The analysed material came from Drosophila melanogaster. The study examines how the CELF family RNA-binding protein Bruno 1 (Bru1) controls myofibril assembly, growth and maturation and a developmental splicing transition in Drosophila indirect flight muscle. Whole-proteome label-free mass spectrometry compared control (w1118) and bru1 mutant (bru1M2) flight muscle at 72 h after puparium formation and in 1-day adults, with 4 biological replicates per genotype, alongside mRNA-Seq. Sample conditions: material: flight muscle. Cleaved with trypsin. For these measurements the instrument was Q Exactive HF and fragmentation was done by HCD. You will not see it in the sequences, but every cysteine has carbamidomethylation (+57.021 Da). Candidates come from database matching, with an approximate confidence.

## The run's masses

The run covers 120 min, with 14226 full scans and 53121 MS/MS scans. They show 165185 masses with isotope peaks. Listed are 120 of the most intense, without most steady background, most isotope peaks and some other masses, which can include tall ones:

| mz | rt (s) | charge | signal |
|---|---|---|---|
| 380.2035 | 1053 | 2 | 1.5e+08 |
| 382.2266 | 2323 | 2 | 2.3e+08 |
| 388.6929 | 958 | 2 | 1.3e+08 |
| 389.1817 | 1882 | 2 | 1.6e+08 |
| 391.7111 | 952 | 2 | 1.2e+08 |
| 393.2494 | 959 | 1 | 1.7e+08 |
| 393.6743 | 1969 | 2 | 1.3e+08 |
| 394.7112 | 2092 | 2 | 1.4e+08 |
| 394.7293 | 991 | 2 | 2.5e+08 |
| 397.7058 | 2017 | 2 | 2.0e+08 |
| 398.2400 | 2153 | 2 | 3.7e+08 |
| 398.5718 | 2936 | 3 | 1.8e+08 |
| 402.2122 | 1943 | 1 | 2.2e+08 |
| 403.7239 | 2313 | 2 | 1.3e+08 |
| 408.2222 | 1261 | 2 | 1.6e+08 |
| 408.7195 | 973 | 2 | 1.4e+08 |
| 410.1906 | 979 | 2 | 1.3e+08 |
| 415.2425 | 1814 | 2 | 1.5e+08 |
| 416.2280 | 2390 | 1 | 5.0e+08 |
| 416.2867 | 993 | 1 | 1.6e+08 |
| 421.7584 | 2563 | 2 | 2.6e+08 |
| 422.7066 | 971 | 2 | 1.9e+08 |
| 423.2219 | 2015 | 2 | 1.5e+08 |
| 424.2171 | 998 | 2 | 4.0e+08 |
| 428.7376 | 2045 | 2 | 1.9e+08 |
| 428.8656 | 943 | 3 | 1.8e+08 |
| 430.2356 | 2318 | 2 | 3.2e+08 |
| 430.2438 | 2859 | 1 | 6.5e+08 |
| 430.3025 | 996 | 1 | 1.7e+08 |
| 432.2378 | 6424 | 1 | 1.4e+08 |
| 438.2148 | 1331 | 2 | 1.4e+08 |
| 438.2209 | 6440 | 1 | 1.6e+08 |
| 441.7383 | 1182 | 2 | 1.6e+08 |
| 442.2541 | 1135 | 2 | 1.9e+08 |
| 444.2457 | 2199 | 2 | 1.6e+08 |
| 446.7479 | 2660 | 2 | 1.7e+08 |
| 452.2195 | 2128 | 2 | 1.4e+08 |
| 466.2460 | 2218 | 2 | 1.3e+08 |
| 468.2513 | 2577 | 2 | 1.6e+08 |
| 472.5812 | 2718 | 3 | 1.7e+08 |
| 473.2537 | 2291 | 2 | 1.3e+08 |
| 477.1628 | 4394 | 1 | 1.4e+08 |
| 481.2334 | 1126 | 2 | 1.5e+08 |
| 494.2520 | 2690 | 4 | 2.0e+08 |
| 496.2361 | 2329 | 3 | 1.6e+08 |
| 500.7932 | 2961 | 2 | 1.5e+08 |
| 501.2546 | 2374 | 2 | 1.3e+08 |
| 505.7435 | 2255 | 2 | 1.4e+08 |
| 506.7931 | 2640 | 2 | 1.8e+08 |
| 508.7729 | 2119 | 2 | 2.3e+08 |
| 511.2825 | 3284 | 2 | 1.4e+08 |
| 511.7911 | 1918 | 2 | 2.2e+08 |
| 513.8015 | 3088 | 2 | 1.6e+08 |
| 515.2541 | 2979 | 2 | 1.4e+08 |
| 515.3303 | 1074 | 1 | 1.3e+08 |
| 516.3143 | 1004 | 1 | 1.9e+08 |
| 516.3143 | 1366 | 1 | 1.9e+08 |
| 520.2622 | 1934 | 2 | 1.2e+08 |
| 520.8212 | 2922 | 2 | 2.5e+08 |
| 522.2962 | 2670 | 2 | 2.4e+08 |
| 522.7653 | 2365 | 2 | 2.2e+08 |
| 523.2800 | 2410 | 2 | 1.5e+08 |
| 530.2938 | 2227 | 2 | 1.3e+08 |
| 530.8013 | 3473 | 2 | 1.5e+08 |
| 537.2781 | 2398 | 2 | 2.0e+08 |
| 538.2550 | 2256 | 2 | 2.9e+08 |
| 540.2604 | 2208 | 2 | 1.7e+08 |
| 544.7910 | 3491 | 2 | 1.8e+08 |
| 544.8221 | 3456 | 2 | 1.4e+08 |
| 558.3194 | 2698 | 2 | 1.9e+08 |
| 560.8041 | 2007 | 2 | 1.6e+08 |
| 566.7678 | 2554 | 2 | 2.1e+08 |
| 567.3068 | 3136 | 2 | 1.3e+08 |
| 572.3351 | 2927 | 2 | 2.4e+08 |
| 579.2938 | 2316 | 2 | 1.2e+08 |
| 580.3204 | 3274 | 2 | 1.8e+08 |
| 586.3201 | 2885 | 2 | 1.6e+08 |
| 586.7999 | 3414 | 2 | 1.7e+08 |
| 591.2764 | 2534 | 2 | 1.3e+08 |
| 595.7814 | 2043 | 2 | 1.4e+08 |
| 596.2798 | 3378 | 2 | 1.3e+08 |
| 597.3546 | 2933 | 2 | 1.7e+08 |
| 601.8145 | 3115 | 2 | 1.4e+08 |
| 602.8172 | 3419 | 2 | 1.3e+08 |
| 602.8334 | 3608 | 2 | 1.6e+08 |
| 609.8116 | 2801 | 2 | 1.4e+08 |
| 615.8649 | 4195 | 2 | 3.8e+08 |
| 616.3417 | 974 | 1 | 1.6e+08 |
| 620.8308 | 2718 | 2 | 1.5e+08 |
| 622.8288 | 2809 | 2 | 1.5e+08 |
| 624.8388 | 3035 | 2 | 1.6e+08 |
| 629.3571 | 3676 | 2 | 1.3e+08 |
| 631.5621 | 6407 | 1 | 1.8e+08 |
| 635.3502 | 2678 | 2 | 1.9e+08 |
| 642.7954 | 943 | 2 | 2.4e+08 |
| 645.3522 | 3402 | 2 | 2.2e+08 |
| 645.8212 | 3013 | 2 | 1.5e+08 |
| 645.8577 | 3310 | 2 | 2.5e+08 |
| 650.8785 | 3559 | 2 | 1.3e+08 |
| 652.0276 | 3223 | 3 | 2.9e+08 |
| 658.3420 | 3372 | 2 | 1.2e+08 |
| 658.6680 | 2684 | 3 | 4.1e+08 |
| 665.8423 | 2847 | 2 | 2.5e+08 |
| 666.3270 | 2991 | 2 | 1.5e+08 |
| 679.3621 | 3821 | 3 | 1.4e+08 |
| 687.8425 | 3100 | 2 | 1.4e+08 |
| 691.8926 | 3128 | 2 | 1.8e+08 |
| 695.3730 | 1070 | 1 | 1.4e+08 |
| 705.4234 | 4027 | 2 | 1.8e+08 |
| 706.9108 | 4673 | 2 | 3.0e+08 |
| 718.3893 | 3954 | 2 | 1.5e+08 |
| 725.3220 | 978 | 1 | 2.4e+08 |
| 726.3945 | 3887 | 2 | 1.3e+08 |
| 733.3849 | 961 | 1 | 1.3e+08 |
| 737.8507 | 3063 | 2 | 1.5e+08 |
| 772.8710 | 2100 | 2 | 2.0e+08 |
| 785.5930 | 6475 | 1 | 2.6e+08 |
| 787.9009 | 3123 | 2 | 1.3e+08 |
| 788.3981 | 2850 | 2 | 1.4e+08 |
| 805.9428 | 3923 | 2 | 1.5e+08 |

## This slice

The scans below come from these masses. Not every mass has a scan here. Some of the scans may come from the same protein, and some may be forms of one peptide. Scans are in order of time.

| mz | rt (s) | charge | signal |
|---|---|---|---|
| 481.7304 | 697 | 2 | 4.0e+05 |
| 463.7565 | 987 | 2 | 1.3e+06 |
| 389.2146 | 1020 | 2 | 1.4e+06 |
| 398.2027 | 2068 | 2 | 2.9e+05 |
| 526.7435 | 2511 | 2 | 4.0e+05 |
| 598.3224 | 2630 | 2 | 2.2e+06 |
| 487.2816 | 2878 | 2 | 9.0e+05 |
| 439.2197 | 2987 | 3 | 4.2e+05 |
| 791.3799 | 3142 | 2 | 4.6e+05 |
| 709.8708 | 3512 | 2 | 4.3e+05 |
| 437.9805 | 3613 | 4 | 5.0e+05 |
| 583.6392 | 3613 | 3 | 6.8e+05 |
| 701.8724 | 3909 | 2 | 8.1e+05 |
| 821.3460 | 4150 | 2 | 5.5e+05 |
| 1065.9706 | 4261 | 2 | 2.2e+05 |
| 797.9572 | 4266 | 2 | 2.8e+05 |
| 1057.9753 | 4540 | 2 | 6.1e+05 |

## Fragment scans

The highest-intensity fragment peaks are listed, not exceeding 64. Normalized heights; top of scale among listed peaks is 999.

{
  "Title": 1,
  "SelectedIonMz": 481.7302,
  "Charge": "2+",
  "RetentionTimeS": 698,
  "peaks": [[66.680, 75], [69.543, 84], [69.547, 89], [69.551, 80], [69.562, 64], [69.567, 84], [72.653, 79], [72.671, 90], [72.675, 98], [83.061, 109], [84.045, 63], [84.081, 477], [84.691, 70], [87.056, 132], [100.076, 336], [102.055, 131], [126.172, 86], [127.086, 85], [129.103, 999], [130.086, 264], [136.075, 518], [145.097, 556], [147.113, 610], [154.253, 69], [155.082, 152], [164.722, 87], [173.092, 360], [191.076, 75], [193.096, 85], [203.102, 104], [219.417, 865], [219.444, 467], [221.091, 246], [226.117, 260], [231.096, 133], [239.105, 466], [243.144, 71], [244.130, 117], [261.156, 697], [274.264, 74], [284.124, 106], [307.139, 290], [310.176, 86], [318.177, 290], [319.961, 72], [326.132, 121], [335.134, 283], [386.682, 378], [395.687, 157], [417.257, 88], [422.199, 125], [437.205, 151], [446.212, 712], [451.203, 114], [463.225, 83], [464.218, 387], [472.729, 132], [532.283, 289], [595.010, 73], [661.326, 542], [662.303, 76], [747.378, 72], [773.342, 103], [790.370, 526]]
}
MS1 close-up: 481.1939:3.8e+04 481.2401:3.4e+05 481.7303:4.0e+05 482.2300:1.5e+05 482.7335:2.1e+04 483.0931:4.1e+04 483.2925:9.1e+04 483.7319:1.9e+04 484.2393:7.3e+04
First choice: ATEEDRNK
How sure: very high, 99%
Peak identities: 84.045 immonium E-H2O | 84.081 immonium K-NH3 | 87.056 immonium N | 102.055 immonium E | 129.103 y1-H2O | 130.086 y1-NH3 | 145.097 a2 | 147.113 y1 | 155.082 b2-H2O | 173.092 b2 | 203.102 TE-CO internal | 231.096 TE internal | 243.144 y2-H2O | 244.130 y2-NH3 | 261.156 y2 | 284.124 b3-H2O | 386.682 y6-H2O²⁺ | 395.687 y6²⁺ | 417.257 y3 | 437.205 y7-H2O²⁺ | 446.212 y7²⁺ | 472.729 parent-H2O²⁺ | 532.283 y4 | 661.326 y5 | 773.342 y6-NH3 | 790.370 y6

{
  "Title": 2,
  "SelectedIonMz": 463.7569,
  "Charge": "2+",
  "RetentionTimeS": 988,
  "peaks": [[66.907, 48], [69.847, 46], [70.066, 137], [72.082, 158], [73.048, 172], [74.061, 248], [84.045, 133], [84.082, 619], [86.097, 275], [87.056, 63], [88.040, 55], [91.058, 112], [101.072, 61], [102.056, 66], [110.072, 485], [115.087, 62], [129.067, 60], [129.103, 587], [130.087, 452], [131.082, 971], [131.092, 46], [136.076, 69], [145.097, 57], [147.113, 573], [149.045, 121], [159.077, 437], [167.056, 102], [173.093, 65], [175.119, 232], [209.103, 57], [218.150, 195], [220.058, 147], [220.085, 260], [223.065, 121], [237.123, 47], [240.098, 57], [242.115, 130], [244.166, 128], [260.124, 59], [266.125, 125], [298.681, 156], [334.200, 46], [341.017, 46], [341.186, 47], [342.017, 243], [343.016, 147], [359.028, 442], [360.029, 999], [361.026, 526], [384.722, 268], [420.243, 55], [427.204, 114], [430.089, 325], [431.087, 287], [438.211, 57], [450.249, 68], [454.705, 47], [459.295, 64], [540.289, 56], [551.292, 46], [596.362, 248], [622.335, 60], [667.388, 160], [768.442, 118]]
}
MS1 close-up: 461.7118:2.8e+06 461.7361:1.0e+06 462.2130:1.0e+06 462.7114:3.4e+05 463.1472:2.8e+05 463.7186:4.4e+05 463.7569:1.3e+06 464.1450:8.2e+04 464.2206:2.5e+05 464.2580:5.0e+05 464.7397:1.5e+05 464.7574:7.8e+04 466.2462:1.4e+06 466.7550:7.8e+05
First choice: SATAHQLAK
How sure: very high, 99%
Peak identities: 74.061 immonium T | 84.045 immonium Q-NH3 | 84.082 immonium K-NH3 | 86.097 immonium L/I | 101.072 immonium Q | 110.072 immonium H | 129.103 y1-H2O | 130.087 y1-NH3 | 131.082 a2 | 131.092 y1-NH3 iso1 | 147.113 y1 | 159.077 b2 | 218.150 y2 | 242.115 b3-H2O | 260.124 b3 | 298.681 y5²⁺ | 334.200 y6²⁺ | 384.722 y7²⁺ | 420.243 y8²⁺ | 438.211 TAHQ internal | 450.249 AHQL internal | 459.295 y4 | 596.362 y5 | 667.388 y6 | 768.442 y7

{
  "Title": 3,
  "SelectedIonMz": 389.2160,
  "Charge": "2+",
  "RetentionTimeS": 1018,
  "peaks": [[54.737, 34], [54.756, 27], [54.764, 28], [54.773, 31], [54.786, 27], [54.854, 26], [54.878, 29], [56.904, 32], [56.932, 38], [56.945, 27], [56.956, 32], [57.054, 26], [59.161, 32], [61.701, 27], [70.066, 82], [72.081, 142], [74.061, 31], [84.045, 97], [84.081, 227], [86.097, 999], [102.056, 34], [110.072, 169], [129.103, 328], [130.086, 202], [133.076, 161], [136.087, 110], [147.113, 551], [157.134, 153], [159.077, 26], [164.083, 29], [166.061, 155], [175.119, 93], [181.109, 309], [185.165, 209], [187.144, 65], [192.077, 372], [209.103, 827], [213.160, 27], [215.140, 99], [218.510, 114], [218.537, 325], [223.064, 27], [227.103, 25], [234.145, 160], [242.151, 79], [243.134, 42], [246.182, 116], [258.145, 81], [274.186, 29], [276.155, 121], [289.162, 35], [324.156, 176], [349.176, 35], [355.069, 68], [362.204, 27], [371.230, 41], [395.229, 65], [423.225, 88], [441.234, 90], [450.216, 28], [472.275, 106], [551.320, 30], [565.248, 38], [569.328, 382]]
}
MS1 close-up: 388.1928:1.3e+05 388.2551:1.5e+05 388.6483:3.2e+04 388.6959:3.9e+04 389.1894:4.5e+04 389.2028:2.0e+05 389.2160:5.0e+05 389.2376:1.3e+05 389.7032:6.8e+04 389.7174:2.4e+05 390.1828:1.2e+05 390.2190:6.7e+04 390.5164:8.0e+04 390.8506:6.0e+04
First choice: AHPPEVK
How sure: high, 90%
Peak identities: 70.066 immonium P | 72.081 immonium V | 84.045 immonium E-H2O | 84.081 immonium K-NH3 | 102.056 immonium E | 110.072 immonium H | 129.103 y1-H2O | 130.086 y1-NH3 | 147.113 y1 | 181.109 a2 | 209.103 b2 | 246.182 y2 | 324.156 PPE internal | 423.225 PPEV internal | 472.275 y4 | 551.320 y5-H2O | 569.328 y5

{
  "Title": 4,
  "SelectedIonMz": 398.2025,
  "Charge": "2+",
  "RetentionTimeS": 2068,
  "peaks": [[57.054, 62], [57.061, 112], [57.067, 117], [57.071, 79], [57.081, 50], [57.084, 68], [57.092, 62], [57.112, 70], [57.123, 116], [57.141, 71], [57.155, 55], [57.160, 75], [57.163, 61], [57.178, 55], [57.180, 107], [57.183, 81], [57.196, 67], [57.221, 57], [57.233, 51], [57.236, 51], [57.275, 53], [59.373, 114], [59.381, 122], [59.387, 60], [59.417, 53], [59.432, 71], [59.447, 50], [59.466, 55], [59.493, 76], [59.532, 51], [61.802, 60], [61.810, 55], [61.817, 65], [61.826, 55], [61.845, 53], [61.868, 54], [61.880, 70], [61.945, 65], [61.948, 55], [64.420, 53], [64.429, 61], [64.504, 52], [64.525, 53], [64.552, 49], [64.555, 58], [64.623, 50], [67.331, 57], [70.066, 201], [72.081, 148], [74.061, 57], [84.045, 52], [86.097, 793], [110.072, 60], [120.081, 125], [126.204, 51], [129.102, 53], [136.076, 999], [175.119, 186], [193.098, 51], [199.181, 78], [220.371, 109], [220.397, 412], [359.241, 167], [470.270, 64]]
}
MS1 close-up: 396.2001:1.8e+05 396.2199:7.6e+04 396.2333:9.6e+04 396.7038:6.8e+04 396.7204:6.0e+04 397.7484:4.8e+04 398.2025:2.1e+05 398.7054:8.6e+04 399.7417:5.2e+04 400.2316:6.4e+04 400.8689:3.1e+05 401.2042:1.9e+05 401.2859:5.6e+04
First choice: YGTDALR
How sure: moderate, 75%
Runners-up: other [very low, 25%]
Peak identities: 74.061 immonium T | 86.097 immonium L/I | 136.076 immonium Y | 175.119 y1 | 193.098 a2 | 359.241 y3

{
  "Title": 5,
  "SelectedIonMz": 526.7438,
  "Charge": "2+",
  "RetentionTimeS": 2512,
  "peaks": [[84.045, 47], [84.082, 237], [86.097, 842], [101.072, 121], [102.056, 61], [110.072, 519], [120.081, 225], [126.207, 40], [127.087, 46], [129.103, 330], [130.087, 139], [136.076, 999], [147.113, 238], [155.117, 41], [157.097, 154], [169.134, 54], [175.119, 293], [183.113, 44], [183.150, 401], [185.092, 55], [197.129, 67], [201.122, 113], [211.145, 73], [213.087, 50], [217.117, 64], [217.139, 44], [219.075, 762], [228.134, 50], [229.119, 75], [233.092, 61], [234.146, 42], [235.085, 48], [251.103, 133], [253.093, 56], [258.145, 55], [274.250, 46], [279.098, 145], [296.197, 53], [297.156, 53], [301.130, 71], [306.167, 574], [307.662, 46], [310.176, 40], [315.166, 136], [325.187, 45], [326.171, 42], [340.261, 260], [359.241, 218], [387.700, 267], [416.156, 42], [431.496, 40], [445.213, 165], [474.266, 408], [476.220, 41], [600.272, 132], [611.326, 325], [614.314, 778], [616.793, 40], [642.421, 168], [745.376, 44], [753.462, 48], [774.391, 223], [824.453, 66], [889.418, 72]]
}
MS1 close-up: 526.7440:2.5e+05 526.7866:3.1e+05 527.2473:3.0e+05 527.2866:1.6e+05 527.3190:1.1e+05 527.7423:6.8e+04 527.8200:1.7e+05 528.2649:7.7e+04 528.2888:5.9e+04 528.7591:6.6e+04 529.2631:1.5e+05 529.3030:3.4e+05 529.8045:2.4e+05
First choice: YDYHDALR
How sure: very high, 99%
Peak identities: 86.097 immonium L/I | 110.072 immonium H | 136.076 immonium Y | 175.119 y1 | 251.103 a2 | 253.093 HD internal | 279.098 b2 | 301.130 YH internal | 306.167 y5²⁺ | 359.241 y3 | 387.700 y6²⁺ | 416.156 DYH internal | 445.213 y7²⁺ | 474.266 y4 | 611.326 y5 | 774.391 y6 | 889.418 y7

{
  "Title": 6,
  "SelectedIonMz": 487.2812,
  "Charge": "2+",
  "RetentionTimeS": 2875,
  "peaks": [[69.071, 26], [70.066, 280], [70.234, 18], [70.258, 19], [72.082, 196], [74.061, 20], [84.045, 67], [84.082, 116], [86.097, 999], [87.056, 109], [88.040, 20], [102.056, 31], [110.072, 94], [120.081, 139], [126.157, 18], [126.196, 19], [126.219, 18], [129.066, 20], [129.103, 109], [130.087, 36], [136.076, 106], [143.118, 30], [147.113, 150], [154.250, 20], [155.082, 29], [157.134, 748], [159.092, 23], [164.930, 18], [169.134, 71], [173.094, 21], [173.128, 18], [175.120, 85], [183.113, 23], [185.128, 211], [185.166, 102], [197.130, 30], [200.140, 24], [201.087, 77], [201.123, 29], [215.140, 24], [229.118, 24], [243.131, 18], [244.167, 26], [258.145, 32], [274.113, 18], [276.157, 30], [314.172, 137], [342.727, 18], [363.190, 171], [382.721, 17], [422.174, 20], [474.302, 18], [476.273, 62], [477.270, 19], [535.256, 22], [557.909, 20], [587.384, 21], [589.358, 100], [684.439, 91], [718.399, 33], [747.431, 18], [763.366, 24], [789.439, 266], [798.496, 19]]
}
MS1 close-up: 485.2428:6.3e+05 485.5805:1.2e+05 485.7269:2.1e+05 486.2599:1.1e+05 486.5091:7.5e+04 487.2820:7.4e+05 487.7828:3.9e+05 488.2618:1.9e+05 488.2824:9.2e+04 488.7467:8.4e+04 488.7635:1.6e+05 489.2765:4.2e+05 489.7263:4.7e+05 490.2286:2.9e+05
First choice: AIAELISEK
How sure: very high, 99%
Peak identities: 84.045 immonium E-H2O | 84.082 immonium K-NH3 | 86.097 immonium L/I | 102.056 immonium E | 129.103 y1-H2O | 130.087 y1-NH3 | 147.113 y1 | 157.134 a2 | 173.094 AE-CO internal | 173.128 IS-CO internal | 183.113 IS-H2O internal | 185.128 b2 | 201.087 AE internal | 201.123 IS internal | 258.145 y2-H2O | 276.157 y2 | 314.172 IAE internal | 363.190 y3 | 476.273 y4 | 589.358 y5 | 718.399 y6 | 789.439 y7

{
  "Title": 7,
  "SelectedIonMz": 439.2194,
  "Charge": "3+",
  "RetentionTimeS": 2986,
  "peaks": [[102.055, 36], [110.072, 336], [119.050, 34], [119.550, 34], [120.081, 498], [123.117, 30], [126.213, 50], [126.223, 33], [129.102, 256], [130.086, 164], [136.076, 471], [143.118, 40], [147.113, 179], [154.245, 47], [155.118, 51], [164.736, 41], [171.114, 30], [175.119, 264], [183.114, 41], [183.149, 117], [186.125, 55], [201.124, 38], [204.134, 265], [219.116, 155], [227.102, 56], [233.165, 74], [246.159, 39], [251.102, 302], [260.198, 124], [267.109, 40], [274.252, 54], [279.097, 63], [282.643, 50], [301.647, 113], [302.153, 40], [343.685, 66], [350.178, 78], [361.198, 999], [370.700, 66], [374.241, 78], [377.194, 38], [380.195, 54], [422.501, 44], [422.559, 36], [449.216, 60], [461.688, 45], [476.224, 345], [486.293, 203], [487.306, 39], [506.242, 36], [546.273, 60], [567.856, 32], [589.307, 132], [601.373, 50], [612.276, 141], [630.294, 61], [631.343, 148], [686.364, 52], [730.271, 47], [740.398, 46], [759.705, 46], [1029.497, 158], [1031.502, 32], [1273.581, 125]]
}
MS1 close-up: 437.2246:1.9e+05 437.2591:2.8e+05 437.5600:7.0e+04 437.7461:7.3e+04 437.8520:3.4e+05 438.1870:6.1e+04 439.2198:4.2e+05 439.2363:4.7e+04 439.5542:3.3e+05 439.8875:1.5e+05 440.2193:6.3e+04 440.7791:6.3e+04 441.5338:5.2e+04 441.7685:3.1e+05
First choice: LEHSYPIDWR
How sure: very high, 99%
Peak identities: 102.055 immonium E | 110.072 immonium H | 136.076 immonium Y | 175.119 y1 | 343.685 y5²⁺ | 361.198 y2 | 380.195 b3 | 449.216 b4-H2O | 476.224 y3 | 589.307 y4 | 612.276 b5-H2O | 630.294 b5 | 686.364 y5

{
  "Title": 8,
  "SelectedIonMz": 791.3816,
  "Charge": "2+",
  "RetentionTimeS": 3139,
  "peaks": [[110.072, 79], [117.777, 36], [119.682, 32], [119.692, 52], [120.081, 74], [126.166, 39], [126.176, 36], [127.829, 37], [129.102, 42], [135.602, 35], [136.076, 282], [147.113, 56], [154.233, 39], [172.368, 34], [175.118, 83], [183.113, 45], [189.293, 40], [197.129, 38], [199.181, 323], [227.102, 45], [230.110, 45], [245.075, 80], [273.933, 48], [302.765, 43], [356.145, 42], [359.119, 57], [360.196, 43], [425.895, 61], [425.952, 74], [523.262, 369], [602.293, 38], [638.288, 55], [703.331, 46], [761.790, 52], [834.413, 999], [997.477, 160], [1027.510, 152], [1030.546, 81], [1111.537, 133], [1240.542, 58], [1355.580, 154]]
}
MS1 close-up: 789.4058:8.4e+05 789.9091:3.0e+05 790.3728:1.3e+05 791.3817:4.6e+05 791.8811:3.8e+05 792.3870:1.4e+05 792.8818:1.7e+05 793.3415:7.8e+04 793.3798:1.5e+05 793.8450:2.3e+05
First choice: LLDENYPVDYGQR
How sure: very high, 99%
Peak identities: 136.076 immonium Y | 175.118 y1 | 197.129 PV internal | 199.181 a2 | 245.075 DE internal | 359.119 DEN internal | 360.196 y3 | 523.262 y4 | 638.288 y5 | 834.413 y7 | 997.477 y8 | 1111.537 y9 | 1240.542 y10 | 1355.580 y11

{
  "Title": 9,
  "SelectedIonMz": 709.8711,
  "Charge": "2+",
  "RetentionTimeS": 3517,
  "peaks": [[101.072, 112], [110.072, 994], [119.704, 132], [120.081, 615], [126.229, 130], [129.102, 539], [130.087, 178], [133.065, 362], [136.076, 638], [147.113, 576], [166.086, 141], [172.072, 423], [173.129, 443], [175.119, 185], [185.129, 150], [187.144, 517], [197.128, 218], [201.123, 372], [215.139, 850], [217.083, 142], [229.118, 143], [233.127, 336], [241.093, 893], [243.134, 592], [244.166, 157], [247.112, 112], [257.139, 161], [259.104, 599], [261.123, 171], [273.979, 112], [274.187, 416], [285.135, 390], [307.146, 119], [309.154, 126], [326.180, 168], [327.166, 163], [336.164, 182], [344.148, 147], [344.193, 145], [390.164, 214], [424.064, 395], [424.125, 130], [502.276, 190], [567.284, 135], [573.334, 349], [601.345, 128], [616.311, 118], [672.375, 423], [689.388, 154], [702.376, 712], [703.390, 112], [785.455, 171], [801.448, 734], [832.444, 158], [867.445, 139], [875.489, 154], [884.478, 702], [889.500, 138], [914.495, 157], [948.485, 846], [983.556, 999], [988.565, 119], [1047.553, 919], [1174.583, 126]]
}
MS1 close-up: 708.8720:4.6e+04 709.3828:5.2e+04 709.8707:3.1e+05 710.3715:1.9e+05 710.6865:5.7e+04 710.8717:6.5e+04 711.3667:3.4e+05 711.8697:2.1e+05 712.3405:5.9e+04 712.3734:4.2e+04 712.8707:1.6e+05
First choice: GNSIVM(ox)VEALDRV
How sure: very high, 99%
Peak identities: 172.072 b2 | 241.093 b3-H2O | 259.104 b3 | 274.187 y2 | 573.334 y5 | 702.376 y6 | 801.448 y7 | 884.478 y8-CH4SO | 948.485 y8 | 983.556 y9-CH4SO | 1047.553 y9

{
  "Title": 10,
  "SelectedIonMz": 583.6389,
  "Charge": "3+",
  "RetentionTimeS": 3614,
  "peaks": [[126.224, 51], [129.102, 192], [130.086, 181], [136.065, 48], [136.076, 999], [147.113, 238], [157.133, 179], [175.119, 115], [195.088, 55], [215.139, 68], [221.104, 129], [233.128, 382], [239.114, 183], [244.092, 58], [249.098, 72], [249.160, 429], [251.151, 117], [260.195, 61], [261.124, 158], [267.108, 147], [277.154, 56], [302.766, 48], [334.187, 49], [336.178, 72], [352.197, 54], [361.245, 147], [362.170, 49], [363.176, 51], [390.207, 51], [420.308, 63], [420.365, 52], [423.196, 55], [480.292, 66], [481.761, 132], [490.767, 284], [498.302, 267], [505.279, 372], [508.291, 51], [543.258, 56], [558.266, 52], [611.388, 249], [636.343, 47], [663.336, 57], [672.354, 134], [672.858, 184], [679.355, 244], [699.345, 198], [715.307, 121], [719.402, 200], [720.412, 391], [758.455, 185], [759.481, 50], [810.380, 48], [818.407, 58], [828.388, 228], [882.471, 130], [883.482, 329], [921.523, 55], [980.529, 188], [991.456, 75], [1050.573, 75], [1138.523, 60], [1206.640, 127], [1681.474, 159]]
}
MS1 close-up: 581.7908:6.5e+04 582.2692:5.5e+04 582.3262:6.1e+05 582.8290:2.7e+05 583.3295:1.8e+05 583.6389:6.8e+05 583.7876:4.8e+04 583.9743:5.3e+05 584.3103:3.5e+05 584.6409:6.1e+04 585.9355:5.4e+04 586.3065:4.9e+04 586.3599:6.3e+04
First choice: LYEHGVEYFLHTIK
How sure: very high, 99%
Peak identities: 129.102 y1-H2O | 130.086 y1-NH3 | 136.076 immonium Y | 147.113 y1 | 195.088 HG internal | 215.139 TI internal | 221.104 HT-H2O internal | 239.114 HT internal | 249.098 EH-H2O internal | 249.160 a2 | 251.151 LH internal | 260.195 y2 | 267.108 EH internal | 277.154 b2 | 334.187 LHT-H2O internal | 352.197 LHT internal | 361.245 y3 | 423.196 EHGV internal | 480.292 y4-H2O | 498.302 y4 | 543.258 b4 | 611.388 y5 | 672.354 y11²⁺ | 672.858 y11²⁺ iso1 | 699.345 b6 | 758.455 y6 | 810.380 b7-H2O | 818.407 y13²⁺ | 828.388 b7 | 921.523 y7 | 991.456 b8 | 1050.573 y8 | 1138.523 b9 | 1206.640 y10

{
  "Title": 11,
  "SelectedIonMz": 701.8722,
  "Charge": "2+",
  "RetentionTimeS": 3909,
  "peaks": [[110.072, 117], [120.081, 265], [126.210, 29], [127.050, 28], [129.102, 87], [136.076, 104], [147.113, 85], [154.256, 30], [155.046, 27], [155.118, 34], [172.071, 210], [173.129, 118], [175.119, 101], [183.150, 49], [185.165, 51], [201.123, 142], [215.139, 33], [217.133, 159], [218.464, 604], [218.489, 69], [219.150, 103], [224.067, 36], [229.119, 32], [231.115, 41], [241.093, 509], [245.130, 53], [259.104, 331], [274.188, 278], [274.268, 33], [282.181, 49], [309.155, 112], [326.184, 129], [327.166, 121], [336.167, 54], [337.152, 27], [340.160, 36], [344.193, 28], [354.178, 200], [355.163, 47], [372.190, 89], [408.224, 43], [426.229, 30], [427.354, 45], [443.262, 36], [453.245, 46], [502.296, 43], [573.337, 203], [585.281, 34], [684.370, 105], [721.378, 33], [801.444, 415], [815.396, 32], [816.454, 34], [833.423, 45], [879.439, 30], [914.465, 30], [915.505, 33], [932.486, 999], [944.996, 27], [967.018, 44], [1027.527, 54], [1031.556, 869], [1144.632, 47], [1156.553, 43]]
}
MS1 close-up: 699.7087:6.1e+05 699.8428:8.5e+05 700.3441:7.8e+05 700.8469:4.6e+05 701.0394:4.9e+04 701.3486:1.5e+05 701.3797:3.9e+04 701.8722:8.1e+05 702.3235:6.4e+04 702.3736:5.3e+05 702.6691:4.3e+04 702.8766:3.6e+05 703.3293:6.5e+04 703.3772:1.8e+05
Compared with scan 9, the neutral mass is about 16.00 Da lighter. Shared peaks include that scan's b2, b3, y2, y5 and y7. Shifted by that mass: scan 9's y8 to 932.486, y9 to 1031.556.
First choice: GNSIVMVEALDRV
How sure: very high, 99%
Peak identities: 155.046 b2-NH3 | 172.071 b2 | 173.129 SI-CO internal | 201.123 SI internal | 229.119 VE internal | 231.115 VM internal | 241.093 b3-H2O | 259.104 b3 | 274.188 y2 | 344.193 a4 | 354.178 b4-H2O | 355.163 b4-NH3 | 372.190 b4 | 453.245 b5-H2O | 502.296 y4 | 573.337 y5 | 585.281 b6-NH3 | 684.370 y6-H2O | 801.444 y7 | 914.465 y8-H2O | 932.486 y8 | 1031.556 y9 | 1144.632 y10

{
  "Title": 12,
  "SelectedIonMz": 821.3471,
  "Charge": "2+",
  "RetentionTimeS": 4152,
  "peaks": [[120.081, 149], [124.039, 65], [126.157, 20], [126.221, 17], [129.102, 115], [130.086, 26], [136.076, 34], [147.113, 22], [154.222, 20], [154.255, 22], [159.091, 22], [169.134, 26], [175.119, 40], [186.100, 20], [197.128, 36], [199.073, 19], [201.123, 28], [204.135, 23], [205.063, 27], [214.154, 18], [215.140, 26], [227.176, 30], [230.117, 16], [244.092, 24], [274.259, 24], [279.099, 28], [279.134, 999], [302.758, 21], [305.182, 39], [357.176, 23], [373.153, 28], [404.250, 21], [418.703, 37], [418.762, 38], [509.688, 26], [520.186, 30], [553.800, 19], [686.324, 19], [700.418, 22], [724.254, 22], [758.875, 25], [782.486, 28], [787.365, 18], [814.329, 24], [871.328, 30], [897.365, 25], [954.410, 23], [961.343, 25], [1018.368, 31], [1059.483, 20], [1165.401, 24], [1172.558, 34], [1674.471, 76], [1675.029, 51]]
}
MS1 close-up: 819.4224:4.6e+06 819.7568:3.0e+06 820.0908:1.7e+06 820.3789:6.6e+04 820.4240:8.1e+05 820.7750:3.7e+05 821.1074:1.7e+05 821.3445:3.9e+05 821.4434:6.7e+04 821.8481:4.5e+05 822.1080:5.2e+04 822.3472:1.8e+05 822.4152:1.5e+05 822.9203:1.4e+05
First choice: not identified

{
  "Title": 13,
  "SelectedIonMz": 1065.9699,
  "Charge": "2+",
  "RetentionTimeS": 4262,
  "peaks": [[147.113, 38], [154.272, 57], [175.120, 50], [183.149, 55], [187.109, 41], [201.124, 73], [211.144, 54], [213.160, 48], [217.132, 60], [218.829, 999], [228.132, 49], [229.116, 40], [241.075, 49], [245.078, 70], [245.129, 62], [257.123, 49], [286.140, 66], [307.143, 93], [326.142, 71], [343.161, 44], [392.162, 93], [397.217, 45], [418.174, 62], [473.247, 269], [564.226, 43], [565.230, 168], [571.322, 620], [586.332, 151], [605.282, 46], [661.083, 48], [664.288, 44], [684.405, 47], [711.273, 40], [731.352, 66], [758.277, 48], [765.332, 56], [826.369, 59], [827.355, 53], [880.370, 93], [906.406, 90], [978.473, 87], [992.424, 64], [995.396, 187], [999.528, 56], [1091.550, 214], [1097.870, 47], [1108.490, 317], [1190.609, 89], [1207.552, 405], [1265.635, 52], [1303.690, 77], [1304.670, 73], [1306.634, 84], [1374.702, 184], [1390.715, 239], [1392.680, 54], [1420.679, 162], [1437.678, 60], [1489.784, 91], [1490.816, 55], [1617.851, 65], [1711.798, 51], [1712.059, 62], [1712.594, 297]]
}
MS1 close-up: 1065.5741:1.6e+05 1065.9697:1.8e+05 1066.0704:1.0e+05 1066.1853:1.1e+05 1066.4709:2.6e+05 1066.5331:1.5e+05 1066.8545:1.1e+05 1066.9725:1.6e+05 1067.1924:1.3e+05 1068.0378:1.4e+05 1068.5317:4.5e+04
First choice: GFDPFM(ox)NVVLDDTVEECK
How sure: very high, 99%
Peak identities: 147.113 y1 | 307.143 y2 | 392.162 PFM(ox) internal | 418.174 y3-H2O | 565.230 y4 | 664.288 y5 | 711.273 b6 | 765.332 y6 | 880.370 y7 | 906.406 y15²⁺ | 995.396 y8 | 1108.490 y9 | 1207.552 y10 | 1306.634 y11 | 1420.679 y12
Probably mixed in: GIDVQQVSLVINYDLPSNR (2+, m/z 1065.57): 175.120 y1 | 286.140 b3 | 473.247 y4 | 586.332 y5 | 1091.550 y9 | 1190.609 y10 | 1617.851 y14

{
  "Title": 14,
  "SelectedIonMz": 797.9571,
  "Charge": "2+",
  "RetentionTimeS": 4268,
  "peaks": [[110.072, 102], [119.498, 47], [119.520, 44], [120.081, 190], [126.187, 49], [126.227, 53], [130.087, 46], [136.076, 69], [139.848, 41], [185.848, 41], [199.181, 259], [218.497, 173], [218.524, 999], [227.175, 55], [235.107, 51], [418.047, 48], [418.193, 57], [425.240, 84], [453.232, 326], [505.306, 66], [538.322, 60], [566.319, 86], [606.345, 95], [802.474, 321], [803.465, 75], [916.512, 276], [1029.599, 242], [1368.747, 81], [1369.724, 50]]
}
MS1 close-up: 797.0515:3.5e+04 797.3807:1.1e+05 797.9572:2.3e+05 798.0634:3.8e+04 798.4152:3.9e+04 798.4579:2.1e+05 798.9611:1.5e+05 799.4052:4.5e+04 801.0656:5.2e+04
First choice: unidentified

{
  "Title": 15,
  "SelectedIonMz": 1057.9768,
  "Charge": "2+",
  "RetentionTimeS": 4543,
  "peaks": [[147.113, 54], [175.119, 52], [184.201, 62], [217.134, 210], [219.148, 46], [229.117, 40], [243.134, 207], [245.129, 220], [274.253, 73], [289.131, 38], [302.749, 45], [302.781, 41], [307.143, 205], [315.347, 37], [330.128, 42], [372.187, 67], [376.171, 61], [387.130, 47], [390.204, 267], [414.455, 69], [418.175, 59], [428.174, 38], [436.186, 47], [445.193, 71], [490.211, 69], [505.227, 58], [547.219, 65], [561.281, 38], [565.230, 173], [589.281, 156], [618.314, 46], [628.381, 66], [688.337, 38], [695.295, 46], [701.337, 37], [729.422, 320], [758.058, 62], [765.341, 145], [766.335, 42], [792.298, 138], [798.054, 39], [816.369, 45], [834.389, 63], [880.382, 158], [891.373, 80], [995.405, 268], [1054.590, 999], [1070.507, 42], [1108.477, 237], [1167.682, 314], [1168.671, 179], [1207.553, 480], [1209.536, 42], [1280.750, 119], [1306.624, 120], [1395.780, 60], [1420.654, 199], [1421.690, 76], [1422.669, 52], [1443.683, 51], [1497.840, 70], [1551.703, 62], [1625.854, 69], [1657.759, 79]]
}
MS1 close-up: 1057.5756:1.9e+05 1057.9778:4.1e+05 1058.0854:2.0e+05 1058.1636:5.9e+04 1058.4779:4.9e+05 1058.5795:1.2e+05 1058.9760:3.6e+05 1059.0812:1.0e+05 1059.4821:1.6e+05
Compared with scan 13, this peptide measures about 15.99 Da lighter. The peaks in common include that scan's y4, y6, y7, y8, y9, y10, y11 and y12. Moved by the same mass: that scan's b6 to 695.295.
First choice: GFDPFMNVVLDDTVEECK
How sure: very high, 99%
Peak identities: 147.113 y1 | 289.131 y2-H2O | 307.143 y2 | 376.171 PFM internal | 418.175 y3-H2O | 436.186 y3 | 445.193 LDDT internal | 490.211 PFMN internal | 547.219 y4-H2O | 565.230 y4 | 589.281 PFMNV internal | 695.295 b6 | 765.341 y6 | 792.298 b7-NH3 | 880.382 y7 | 891.373 b8-NH3 | 995.405 y8 | 1108.477 y9 | 1207.553 y10 | 1306.624 y11 | 1420.654 y12 | 1551.703 y13
Probably mixed in: ELFVETDILPLDTPAATIR (2+, m/z 1057.58): 175.119 y1 | 243.134 b2 | 390.204 b3 | 618.314 b5 | 628.381 y6 | 729.422 y7 | 834.389 b7 | 1054.590 y10 | 1167.682 y11 | 1395.780 y13

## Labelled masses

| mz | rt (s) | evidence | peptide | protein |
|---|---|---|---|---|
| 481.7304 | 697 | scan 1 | ATEEDRNK | Vps4 |
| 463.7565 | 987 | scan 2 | SATAHQLAK | Doa |
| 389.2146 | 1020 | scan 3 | AHPPEVK | SNRPG |
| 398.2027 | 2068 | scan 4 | YGTDALR (uncertain) | IleRS-m, if the peptide is right |
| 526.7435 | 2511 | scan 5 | YDYHDALR | Doa |
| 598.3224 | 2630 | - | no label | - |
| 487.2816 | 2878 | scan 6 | AIAELISEK | tacc |
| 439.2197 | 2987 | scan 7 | LEHSYPIDWR | IleRS-m |
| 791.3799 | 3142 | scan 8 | LLDENYPVDYGQR | Doa |
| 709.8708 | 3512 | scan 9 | GNSIVM(ox)VEALDRV | SNRPG |
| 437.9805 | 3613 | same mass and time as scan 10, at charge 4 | LYEHGVEYFLHTIK | Vps4 |
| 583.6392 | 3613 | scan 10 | LYEHGVEYFLHTIK | Vps4 |
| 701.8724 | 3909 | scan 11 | GNSIVMVEALDRV | SNRPG |
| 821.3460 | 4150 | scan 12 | no label | - |
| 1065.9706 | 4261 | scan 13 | GFDPFM(ox)NVVLDDTVEECK | SNRPG |
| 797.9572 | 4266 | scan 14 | no label | - |
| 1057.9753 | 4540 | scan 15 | GFDPFMNVVLDDTVEECK | SNRPG |

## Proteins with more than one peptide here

- Scans 1 and 10: 2 peptides of vesicle-fusing ATPase (Vps4, Q9Y162). These scans cover residues 17-24 and 32-45 of its 442 residues.
- Scans 2, 5 and 8: 3 peptides of dual-specificity kinase (Doa, Q86B72). These scans cover residues 322-330 and 374-394 of its 1229 residues.
- Scans 3, 9, 11, 13 and 15: 3 peptides of Probable small nuclear ribonucleoprotein G (SNRPG, Q9VXE0). These scans cover residues 4-10, 33-50 and 64-76 of its 76 residues.